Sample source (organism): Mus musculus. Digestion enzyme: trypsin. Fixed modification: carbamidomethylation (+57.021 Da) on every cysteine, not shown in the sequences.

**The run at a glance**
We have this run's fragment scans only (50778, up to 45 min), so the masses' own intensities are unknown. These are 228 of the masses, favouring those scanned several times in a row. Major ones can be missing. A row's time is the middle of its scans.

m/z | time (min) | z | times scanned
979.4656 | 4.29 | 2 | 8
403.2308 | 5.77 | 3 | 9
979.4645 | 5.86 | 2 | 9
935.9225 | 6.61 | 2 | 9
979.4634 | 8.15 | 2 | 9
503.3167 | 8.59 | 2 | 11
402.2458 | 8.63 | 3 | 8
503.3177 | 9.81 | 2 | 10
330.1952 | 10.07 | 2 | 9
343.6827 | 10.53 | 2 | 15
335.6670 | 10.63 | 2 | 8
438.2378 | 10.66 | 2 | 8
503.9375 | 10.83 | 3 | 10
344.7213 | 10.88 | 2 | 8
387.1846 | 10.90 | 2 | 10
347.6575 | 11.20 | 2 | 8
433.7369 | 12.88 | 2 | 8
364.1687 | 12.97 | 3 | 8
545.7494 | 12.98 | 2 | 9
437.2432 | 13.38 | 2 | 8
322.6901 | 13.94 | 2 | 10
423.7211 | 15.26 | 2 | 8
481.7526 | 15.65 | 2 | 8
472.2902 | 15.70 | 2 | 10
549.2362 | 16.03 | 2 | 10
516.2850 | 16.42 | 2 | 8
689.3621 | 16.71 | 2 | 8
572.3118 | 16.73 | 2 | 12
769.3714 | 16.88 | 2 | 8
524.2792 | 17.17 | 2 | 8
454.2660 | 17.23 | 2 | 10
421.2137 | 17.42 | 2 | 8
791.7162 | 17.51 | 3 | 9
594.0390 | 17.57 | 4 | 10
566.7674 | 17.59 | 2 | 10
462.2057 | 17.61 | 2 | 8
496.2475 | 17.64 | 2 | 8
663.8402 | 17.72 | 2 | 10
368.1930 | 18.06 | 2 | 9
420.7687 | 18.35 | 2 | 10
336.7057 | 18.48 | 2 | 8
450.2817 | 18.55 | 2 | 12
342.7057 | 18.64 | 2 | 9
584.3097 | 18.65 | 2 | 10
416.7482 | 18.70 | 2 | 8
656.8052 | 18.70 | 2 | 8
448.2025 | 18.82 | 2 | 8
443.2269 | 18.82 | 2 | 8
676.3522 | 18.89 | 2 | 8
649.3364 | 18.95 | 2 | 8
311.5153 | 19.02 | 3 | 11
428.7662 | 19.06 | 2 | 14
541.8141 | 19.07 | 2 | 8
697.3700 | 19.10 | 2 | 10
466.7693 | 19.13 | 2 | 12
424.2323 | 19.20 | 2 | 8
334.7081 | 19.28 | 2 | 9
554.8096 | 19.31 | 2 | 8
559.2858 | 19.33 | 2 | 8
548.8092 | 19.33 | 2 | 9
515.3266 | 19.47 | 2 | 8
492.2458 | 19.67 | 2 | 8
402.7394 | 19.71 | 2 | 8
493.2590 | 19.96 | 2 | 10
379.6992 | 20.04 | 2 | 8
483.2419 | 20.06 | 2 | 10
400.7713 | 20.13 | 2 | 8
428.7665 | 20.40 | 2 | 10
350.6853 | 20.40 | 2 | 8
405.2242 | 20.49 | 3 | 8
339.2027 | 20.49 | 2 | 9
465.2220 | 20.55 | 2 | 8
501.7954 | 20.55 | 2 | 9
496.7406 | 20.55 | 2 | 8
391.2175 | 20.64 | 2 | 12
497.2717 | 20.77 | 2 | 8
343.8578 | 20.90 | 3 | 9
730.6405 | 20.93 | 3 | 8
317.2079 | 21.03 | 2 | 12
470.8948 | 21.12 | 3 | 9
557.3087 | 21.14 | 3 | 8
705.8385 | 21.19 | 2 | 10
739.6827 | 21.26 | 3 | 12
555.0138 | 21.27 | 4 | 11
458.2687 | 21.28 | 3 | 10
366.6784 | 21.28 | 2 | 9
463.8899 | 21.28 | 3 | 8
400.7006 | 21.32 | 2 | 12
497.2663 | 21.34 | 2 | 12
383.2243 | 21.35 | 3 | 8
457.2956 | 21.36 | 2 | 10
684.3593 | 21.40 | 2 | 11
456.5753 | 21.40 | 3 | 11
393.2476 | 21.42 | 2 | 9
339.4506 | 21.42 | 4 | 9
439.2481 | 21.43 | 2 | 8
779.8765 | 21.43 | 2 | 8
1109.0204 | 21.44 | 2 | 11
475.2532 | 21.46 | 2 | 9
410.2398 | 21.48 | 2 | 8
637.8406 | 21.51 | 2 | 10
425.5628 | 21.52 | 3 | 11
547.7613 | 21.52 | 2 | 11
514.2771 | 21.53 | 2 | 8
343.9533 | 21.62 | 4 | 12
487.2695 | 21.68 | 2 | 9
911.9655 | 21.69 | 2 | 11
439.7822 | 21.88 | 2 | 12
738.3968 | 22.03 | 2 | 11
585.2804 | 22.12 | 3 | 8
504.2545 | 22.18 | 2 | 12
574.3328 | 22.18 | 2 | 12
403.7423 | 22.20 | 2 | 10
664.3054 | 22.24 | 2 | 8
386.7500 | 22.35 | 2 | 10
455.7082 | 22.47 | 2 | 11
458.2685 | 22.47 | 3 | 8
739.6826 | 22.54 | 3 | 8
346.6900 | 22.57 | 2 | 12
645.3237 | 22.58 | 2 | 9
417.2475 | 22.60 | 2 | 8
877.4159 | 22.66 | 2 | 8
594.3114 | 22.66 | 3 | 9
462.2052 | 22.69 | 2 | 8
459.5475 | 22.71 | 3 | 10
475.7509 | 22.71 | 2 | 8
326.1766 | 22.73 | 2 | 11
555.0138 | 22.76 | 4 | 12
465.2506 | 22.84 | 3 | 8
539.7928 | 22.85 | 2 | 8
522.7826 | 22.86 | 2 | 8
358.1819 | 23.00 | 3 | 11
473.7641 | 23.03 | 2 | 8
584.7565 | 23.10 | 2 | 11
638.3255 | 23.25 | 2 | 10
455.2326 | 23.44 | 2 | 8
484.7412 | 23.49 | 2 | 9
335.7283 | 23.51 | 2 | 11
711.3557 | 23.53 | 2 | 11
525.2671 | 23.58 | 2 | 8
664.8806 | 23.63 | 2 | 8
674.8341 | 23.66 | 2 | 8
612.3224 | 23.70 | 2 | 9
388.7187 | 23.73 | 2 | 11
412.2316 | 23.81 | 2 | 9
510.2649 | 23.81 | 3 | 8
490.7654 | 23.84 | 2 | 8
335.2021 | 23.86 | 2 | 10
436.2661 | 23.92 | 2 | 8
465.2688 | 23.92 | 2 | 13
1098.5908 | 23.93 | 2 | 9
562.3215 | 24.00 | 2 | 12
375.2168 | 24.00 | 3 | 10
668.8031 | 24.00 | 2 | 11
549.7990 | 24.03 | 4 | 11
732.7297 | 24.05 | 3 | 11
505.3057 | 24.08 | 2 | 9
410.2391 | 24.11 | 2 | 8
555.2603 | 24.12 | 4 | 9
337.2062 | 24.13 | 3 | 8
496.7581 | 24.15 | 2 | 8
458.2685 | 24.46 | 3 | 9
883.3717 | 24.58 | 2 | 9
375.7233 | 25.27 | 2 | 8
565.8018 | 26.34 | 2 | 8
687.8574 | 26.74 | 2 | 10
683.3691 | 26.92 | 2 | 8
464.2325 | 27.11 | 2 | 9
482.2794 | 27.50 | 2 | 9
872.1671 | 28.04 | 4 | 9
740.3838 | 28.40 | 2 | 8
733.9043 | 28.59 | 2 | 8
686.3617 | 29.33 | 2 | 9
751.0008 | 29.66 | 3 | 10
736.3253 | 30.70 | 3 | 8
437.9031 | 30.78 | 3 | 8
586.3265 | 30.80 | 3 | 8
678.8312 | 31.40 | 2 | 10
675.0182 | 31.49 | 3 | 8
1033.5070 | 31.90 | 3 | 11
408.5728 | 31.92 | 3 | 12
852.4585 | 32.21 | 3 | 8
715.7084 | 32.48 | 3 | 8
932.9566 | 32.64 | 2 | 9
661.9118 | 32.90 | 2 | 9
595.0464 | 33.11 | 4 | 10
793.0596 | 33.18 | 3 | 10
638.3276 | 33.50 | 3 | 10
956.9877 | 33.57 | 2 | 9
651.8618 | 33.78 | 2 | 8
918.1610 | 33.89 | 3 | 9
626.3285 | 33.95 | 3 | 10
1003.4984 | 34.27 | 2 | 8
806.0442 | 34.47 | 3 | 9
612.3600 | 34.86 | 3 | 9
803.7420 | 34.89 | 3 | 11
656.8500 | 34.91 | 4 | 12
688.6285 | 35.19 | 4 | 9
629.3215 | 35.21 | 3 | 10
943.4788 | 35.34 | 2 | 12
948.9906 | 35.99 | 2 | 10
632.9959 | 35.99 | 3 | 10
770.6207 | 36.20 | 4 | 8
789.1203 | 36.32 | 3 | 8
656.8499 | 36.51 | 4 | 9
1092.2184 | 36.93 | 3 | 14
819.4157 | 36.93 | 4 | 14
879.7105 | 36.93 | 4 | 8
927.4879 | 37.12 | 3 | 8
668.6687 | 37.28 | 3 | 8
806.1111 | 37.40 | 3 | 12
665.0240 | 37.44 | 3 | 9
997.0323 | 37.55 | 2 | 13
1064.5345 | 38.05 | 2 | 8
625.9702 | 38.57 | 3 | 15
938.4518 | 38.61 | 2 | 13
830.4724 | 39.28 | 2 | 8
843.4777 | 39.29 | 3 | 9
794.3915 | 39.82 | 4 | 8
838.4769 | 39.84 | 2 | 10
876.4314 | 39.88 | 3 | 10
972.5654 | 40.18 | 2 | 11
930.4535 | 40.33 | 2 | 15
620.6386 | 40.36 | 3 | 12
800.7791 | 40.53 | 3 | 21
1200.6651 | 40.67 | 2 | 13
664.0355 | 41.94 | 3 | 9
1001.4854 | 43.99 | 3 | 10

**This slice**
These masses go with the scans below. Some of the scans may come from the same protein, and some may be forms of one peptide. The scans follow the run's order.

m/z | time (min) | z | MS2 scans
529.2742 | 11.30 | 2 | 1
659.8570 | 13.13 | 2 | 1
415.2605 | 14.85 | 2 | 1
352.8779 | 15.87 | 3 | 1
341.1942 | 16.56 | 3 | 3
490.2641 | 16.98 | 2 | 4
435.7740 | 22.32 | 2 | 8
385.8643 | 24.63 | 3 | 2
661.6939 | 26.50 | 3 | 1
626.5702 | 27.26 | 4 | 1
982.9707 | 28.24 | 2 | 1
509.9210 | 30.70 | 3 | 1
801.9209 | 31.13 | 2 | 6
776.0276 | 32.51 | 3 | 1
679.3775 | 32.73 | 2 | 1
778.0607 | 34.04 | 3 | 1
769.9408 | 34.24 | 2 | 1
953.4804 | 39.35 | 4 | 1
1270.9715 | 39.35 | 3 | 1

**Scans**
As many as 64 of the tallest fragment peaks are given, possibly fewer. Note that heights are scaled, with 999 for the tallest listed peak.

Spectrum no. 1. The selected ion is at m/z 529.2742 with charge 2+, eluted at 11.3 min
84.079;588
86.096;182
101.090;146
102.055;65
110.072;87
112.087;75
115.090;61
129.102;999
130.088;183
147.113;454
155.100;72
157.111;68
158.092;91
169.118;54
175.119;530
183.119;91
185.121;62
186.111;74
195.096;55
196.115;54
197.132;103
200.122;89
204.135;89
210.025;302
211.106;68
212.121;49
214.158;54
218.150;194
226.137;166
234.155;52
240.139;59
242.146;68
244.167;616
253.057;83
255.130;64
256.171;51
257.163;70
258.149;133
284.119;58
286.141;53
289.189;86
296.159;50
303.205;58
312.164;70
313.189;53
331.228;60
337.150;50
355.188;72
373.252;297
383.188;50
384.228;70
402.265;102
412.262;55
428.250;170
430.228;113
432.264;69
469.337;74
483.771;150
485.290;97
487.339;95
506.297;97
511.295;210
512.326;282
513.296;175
Leading candidate: not identified

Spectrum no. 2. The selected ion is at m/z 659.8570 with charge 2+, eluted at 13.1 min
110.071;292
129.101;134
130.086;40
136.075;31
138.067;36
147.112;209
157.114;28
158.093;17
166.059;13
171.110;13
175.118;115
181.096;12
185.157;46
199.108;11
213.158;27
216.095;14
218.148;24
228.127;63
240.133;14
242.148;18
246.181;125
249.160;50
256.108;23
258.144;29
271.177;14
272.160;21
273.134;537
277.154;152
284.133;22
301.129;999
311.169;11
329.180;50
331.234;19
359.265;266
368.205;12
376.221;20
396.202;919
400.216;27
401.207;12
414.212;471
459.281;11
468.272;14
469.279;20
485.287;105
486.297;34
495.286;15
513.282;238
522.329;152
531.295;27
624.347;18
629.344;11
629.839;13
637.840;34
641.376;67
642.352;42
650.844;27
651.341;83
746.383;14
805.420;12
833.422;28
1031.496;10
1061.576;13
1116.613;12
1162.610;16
Leading candidate: RTATSASASPTLR - 90%
Marked peaks:
mz,ion
158.093,y1-NH3
175.118,y1
271.177,y2-NH3
469.279,y4-NH3
486.297,y4
650.844,prec-H2O++
651.341,prec-NH3++
746.383,b8
805.420,a9
833.422,b9
1031.496,b11
1061.576,y11
1162.610,y12

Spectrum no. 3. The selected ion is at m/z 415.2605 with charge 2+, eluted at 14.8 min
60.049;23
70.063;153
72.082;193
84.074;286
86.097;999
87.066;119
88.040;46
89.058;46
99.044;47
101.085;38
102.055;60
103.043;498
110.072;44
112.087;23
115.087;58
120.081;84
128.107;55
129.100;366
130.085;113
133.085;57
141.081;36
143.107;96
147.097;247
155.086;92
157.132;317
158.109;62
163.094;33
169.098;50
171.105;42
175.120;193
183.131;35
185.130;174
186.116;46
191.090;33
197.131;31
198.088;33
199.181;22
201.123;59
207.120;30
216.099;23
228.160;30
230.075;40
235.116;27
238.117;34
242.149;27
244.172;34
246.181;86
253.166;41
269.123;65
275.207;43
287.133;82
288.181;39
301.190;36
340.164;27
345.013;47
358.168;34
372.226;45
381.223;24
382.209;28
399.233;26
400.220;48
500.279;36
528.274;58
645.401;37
Leading candidate: LAAGSAIVK - 90%
Marked peaks:
mz,ion
72.082,immonium V
86.097,immonium L/I
130.085,y1-NH3
157.132,a2
185.130,b2
198.088,int AGS-H2O
216.099,int AGS
246.181,y2
287.133,int AAGS
372.226,a5
382.209,b5-H2O
400.220,b5
645.401,y7

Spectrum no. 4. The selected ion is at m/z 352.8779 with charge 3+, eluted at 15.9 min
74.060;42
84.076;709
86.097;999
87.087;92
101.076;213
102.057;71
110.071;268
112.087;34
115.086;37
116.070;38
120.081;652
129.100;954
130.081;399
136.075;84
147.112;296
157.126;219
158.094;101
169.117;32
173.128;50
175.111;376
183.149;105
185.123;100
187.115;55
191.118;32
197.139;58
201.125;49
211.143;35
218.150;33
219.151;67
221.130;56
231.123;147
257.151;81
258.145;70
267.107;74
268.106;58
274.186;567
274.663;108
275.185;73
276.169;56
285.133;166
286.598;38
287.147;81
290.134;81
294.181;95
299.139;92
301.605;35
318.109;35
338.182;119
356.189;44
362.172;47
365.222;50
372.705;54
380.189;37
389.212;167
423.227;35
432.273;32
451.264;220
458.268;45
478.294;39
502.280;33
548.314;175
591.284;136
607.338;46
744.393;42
Leading candidate: ALKHELAFK - 99%
Marked peaks:
mz,ion
74.060,y1++
86.097,immonium L/I
110.071,immonium H
120.081,immonium F
147.112,y1
276.169,y2-H2O
294.181,y2
365.222,y3
372.705,y6++
380.189,int HEL
432.273,b4-H2O
478.294,y4
607.338,y5
744.393,y6

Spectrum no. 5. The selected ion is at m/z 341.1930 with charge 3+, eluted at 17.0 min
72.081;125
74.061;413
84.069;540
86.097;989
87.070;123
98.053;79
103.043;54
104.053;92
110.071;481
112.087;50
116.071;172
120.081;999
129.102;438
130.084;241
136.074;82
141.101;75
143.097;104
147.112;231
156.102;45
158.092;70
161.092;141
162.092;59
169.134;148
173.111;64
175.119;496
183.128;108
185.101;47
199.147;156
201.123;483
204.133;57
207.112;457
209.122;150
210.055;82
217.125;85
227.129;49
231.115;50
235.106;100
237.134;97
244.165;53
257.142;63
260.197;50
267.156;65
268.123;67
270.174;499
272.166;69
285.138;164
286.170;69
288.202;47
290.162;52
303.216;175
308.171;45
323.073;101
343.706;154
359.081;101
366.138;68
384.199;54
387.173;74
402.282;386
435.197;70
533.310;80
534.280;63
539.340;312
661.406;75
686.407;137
Leading candidate: TSFFHVKR - 90%
Marked peaks:
mz,ion
72.081,immonium V
74.061,a1
110.071,immonium H
112.087,immonium R-NH3
120.081,immonium F
158.092,y1-NH3
161.092,a2
175.119,y1
270.174,y4++
303.216,y2
343.706,y5++
384.199,int FHV
402.282,y3
539.340,y4
686.407,y5

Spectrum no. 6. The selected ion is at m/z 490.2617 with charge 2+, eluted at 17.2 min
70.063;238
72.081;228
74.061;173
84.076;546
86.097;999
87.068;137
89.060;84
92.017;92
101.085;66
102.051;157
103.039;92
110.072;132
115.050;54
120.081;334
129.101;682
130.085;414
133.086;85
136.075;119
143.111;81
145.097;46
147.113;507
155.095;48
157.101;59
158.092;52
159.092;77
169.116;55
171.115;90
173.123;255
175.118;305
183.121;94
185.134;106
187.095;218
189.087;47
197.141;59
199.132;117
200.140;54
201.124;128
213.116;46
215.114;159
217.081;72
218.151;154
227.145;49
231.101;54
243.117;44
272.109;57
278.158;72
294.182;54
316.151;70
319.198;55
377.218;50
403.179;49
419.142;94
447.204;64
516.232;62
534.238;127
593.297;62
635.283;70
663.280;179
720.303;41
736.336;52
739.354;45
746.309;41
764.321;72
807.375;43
Leading candidate: ISSVSEVMK - 60%
Marked peaks:
mz,ion
72.081,immonium V
86.097,immonium L/I
130.085,y1-NH3
147.113,y1
201.124,b2
278.158,y2
316.151,int VSE
377.218,y3
593.297,y5

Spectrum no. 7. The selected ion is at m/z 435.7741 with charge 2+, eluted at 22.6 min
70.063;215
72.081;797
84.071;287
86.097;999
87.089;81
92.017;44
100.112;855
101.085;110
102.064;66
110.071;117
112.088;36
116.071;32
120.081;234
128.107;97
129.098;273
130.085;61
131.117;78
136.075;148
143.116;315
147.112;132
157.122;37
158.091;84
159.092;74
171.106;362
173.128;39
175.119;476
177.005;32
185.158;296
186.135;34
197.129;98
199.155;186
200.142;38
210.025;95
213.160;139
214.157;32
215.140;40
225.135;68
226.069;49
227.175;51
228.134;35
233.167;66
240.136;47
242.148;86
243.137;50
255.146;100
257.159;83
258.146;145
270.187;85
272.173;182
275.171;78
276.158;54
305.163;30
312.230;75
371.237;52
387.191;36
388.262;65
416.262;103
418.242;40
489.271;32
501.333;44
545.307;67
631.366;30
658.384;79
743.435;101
Leading candidate: VLLEAAVR - 98%
Marked peaks:
mz,ion
72.081,immonium V
86.097,immonium L/I
112.088,immonium R-NH3
158.091,y1-NH3
175.119,y1
213.160,b2
242.148,int AAV
257.159,y2-NH3
416.262,y4
545.307,y5
658.384,y6

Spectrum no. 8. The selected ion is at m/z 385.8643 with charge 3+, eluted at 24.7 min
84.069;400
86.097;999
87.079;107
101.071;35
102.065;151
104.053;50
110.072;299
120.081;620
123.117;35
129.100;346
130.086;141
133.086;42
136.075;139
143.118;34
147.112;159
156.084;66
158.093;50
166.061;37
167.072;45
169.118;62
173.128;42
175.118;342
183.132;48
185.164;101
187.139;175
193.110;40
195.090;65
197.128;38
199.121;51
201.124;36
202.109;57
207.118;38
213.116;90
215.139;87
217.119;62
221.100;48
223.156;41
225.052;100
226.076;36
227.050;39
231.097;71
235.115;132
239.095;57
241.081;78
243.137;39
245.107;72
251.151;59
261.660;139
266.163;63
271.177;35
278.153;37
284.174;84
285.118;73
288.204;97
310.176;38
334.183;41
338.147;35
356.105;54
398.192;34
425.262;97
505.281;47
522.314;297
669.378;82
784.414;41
Leading candidate: IEEDFPHIR - 99%
Marked peaks:
mz,ion
86.097,immonium L/I
110.072,immonium H
120.081,immonium F
158.093,y1-NH3
175.118,y1
215.139,a2
223.156,int HI-CO
243.137,b2
251.151,int HI
261.660,y4++
271.177,y2-NH3
288.204,y2
425.262,y3
505.281,y4-NH3
522.314,y4
669.378,y5
784.414,y6

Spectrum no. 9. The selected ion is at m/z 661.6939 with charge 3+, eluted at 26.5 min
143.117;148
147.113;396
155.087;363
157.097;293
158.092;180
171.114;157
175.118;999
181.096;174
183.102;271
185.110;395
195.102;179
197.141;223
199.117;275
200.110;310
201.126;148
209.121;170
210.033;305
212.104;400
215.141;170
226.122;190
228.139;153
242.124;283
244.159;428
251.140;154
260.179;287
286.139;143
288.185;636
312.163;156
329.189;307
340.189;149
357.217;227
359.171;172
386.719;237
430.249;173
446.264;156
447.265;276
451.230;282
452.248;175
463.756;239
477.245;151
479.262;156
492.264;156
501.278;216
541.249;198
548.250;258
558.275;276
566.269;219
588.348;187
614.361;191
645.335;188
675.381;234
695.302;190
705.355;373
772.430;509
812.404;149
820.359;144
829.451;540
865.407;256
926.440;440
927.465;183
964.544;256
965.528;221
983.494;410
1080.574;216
Leading candidate: KVQFSALEPGPGPSAQTIR - 90%
Marked peaks:
mz,ion
158.092,y1-NH3
175.118,y1
212.104,int GPG
329.189,y6-H2O++
386.719,y7++
452.248,b8++
463.756,y9++
492.264,y10++
588.348,y5
675.381,y6
772.430,y7
829.451,y8
965.528,y10-H2O
1080.574,y11

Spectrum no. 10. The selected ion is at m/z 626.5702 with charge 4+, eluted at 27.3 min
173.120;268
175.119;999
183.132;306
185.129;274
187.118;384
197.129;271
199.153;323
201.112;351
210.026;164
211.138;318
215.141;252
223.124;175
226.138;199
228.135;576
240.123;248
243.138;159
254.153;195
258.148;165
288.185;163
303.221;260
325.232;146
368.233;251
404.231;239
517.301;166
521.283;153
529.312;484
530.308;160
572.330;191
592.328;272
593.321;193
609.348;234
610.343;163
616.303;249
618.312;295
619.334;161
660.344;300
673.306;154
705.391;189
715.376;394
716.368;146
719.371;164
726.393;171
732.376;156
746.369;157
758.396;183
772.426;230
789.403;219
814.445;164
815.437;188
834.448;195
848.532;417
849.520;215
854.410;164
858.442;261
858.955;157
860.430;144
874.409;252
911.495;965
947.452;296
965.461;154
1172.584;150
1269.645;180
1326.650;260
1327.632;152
Leading candidate: VGTLEQLAEVHGPPQSAEMPEKR - 90%
Marked peaks:
mz,ion
175.119,y1
258.148,b3
529.312,y4
660.344,y5
789.403,y6
860.430,y7
947.452,y8
1172.584,y10
1269.645,y11
1326.650,y12

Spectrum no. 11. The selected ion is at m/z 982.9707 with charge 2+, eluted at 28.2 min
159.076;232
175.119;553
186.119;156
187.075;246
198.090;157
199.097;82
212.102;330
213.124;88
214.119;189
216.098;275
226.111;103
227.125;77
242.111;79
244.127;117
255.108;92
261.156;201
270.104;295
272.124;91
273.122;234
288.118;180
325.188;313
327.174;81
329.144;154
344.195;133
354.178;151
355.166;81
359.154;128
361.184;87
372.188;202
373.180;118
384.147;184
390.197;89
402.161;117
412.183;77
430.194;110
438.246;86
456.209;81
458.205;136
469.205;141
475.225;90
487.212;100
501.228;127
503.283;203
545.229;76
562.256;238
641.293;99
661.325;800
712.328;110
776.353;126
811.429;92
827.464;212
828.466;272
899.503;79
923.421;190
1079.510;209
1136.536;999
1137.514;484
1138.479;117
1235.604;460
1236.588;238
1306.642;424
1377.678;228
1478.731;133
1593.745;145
Leading candidate: GTGGVDTAAVGGVFDVSNADR - 99%
Marked peaks:
mz,ion
159.076,b2
175.119,y1
198.090,b3-H2O
214.119,int GGV
216.098,b3
244.127,int TAA
255.108,b4-H2O
272.124,int GVD
273.122,b4
288.118,int DTA
329.144,int GGVD
344.195,a5
354.178,b5-H2O
359.154,int DTAA
361.184,y3
372.188,b5
458.205,y4-NH3
469.205,b6-H2O
475.225,y4
487.212,b6
545.229,y5-NH3
562.256,y5
641.293,b8-H2O
661.325,y6
712.328,b9-H2O
776.353,y7
923.421,y8
1079.510,y10
1136.536,y11
1235.604,y12
1306.642,y13
1377.678,y14
1478.731,y15
1593.745,y16

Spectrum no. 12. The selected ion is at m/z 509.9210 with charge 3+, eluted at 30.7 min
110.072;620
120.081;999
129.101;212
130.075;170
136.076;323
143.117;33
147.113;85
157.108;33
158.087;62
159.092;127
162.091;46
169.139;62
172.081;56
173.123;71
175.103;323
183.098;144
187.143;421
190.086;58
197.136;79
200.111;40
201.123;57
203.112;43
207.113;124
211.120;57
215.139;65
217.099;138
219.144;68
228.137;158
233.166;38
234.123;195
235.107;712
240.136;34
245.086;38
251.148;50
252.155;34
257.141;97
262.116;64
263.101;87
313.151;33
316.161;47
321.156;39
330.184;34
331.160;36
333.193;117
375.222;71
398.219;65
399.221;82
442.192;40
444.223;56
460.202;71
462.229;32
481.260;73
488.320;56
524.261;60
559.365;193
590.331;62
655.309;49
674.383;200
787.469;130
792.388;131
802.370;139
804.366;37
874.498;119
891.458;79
Leading candidate: DFINFVSDKEWK - 99%
Marked peaks:
mz,ion
120.081,immonium F
147.113,y1
159.092,immonium W
235.107,a2
263.101,b2
313.151,int SDK-H2O
331.160,int SDK
333.193,y2
444.223,y3-H2O
460.202,int SDKE
590.331,y4
792.388,y6
891.458,y7

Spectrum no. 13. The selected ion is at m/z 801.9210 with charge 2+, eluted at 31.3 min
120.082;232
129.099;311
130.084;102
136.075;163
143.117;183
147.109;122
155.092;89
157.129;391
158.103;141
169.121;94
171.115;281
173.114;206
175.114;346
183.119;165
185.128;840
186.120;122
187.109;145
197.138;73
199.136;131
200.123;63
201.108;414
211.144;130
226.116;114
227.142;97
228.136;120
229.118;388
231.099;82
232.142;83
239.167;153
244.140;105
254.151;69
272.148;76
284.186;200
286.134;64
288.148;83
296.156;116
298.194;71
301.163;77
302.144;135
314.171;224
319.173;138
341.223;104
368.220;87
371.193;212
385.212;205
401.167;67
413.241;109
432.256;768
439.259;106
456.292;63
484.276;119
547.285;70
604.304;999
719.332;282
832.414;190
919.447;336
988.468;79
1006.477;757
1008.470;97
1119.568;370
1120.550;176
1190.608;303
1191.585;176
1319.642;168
Leading candidate: LAVEALSSLDGDLSGR - 99%
Marked peaks:
mz,ion
185.128,b2
229.118,int VE
232.142,y2
301.163,y3-H2O
302.144,y3-NH3
314.171,int EAL
319.173,y3
371.193,int AVEA
401.167,int LDGD
413.241,b4
432.256,y4
484.276,b5
547.285,y5
604.304,y6
719.332,y7
832.414,y8
919.447,y9
988.468,y10-H2O
1006.477,y10
1119.568,y11
1190.608,y12
1319.642,y13

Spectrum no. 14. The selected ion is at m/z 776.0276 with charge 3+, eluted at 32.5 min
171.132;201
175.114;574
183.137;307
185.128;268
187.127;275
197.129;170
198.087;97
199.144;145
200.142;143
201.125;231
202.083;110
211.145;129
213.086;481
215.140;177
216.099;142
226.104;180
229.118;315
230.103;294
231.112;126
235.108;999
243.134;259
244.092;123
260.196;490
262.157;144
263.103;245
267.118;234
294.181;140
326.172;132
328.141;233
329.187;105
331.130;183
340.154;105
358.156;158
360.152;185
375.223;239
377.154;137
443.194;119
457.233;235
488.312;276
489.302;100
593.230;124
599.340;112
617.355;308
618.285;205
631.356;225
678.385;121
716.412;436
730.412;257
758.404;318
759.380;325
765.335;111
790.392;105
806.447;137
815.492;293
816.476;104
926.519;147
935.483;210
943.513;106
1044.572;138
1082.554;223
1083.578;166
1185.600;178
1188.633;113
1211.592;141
Leading candidate: DFNDTSQDPDFTQVVELDLK - 90%
Marked peaks:
mz,ion
235.108,a2
260.196,y2
263.103,b2
375.223,y3
457.233,int VELD
488.312,y4
593.230,b5
599.340,y5-H2O
617.355,y5
716.412,y6
815.492,y7
926.519,y8-NH3

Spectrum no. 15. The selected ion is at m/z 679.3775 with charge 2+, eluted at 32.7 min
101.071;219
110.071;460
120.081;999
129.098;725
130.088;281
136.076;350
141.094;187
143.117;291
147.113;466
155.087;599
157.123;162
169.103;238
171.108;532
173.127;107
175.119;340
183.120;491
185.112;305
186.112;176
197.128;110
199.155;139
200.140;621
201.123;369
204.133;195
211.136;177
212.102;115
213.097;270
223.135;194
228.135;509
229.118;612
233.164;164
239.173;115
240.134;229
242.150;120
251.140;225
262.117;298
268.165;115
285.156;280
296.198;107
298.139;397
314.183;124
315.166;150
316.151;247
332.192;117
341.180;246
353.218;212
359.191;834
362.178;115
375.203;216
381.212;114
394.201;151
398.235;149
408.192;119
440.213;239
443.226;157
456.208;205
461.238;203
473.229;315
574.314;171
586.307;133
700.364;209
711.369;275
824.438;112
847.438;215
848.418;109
Leading candidate: IGLNLFNINPDK - 99%
Marked peaks:
mz,ion
120.081,immonium F
130.088,y1-NH3
143.117,a2
147.113,y1
285.156,int GLN
341.180,y3-H2O
359.191,y3
375.203,int NLF
381.212,b4-NH3
398.235,b4
440.213,int INPD
456.208,y4-NH3
473.229,y4
700.364,y6
847.438,y7
Probable second peptide in the scan: IDSAPGLGDFLQLHIEQGK (3+, m/z 680.02): y2 204.133, b2 229.118, b3 316.151, y3 332.192, y4 461.238, y5 574.314, b8 711.369

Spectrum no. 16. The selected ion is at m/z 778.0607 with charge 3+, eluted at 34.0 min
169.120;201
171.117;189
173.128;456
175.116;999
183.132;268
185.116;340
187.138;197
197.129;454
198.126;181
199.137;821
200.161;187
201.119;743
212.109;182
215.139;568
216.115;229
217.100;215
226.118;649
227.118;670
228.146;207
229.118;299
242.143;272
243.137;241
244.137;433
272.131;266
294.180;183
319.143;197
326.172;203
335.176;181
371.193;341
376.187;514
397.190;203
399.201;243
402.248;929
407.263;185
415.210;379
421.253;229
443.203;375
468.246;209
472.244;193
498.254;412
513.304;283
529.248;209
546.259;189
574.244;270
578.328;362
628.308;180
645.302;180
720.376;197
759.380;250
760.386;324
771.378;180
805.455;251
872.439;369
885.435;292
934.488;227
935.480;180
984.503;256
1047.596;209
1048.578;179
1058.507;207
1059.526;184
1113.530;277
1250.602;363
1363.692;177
Leading candidate: ELPEVTNSVLHEVNSWVSHR - 90%
Marked peaks:
mz,ion
175.116,y1
215.139,a2
243.137,b2
771.378,y6
885.435,y7
984.503,y8
1113.530,y9
1250.602,y10
1363.692,y11

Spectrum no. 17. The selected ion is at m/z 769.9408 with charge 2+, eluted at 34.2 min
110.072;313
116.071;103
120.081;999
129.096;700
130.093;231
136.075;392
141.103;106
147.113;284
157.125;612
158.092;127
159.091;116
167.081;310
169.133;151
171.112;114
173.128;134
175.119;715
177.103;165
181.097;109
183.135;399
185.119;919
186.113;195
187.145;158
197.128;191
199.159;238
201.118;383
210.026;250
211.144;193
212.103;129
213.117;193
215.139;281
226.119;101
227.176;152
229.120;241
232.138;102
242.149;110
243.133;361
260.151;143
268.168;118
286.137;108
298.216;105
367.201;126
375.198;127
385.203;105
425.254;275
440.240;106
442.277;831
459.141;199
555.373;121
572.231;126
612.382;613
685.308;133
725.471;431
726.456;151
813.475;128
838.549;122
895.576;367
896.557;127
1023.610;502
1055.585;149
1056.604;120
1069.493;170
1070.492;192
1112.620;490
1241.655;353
Leading candidate: ALLEGCGLLGLPLGR - 99%
Marked peaks:
mz,ion
158.092,y1-NH3
175.119,y1
232.138,y2
298.216,b3
425.254,y4-NH3
442.277,y4
612.382,y6
725.471,y7
838.549,y8
895.576,y9
1055.585,y10
1112.620,y11
1241.655,y12

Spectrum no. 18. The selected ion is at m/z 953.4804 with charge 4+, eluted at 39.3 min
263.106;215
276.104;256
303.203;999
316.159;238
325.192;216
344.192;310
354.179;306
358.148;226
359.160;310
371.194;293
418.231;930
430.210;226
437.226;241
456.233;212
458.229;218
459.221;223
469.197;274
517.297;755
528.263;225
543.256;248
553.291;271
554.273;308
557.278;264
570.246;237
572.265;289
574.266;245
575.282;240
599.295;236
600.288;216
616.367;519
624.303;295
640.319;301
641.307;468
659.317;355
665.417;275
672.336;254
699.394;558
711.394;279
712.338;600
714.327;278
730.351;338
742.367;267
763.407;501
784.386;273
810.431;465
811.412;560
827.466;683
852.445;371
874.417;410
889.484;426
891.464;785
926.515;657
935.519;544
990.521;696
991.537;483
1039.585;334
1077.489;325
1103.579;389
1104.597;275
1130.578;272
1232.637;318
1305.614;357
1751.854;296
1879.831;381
Leading candidate: GTGGVDTAAVGGVFDVSNADRLGFSEVELVQM(ox)VVDGVK - 60%
Marked peaks:
mz,ion
303.203,y3
354.179,b5-H2O
371.194,int VVDG
418.231,y4
437.226,y8-H2O++
469.197,b6-H2O
517.297,y5
570.246,b7-H2O
616.367,y6
712.338,b9-H2O
763.407,y7
827.466,y8-CH4SO
874.417,y8-NH3
891.464,y8
990.521,y9
1232.637,y11
1751.854,y16

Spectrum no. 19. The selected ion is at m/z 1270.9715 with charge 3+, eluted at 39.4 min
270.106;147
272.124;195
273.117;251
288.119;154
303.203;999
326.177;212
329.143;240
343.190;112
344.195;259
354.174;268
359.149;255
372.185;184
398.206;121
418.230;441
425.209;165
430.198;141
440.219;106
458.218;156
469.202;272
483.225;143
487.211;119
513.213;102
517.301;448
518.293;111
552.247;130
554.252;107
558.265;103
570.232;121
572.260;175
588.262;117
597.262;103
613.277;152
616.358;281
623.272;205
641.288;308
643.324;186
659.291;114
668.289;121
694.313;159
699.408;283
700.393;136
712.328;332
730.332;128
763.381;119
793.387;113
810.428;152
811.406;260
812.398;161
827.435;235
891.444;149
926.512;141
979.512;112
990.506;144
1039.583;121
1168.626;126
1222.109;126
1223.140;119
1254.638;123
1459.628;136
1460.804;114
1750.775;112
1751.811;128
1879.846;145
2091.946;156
Relative to scan 11, the neutral mass is about 1845.97 Da heavier. Recurring here: scan 11's b4, b5 and b6.
Leading candidate: GTGGVDTAAVGGVFDVSNADRLGFSEVELVQM(ox)VVDGVK - 90%
Marked peaks:
mz,ion
270.106,int DTA-H2O
272.124,int GVD
273.117,b4
288.119,int DTA
303.203,y3
329.143,int GGVD
354.174,b5-H2O
372.185,b5
418.230,y4
469.202,b6-H2O
487.211,b6
517.301,y5
588.262,b7
616.358,y6
641.288,b8-H2O
659.291,b8
712.328,b9-H2O
730.332,b9
811.406,b10-H2O
891.444,y8
990.506,y9

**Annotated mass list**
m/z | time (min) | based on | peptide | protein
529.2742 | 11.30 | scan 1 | unassigned | -
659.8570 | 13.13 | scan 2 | RTATSASASPTLR | Dnajc6
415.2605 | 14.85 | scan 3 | LAAGSAIVK | Pds5b
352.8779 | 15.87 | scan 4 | ALKHELAFK | Rufy3
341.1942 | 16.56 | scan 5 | TSFFHVKR | Ap2m1
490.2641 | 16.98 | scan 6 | ISSVSEVMK (uncertain) | Immt, if the peptide is right
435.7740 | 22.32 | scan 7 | VLLEAAVR | Aco1 (or a close relative)
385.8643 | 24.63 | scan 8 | IEEDFPHIR | Pds5b
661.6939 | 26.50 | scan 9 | KVQFSALEPGPGPSAQTIR | Arr3
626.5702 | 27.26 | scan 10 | VGTLEQLAEVHGPPQSAEMPEKR | Fyco1
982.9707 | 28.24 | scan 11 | GTGGVDTAAVGGVFDVSNADR | Ckb
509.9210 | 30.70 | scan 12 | DFINFVSDKEWK | Tmx1
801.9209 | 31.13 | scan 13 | LAVEALSSLDGDLSGR | Ckb
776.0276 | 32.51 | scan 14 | DFNDTSQDPDFTQVVELDLK | Aco1
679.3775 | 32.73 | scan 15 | IGLNLFNINPDK | Iqsec3
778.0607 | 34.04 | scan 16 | ELPEVTNSVLHEVNSWVSHR | Mgll
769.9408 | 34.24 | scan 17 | ALLEGCGLLGLPLGR | Iqsec3
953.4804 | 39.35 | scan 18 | GTGGVDTAAVGGVFDVSNADRLGFSEVELVQM(ox)VVDGVK (uncertain) | Ckb, if the peptide is right
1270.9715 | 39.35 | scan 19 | GTGGVDTAAVGGVFDVSNADRLGFSEVELVQM(ox)VVDGVK | Ckb

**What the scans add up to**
- Scans 3 and 8: 2 peptides of Sister chromatid cohesion protein PDS5 homolog B (Pds5b, Q4VA53). These scans cover residues 699-707 and 880-888 of its 1446 residues.
- Scans 7 and 14: 2 peptides of Cytoplasmic aconitate hydratase (Aco1, P28271). These scans cover residues 41-48 and 345-364 of its 889 residues. 1 of the peptides could also come from a close relative.
- Scans 11, 13 and 19: 3 peptides of Creatine kinase B-type (Ckb, Q04447). These scans cover residues 157-172 and 321-358 of its 381 residues. Scan 18 may belong here too.
- Scans 15 and 17: 2 peptides of IQ motif and SEC7 domain-containing protein 3 (Iqsec3, Q3TES0). These scans cover residues 366-380 and 661-672 of its 1195 residues.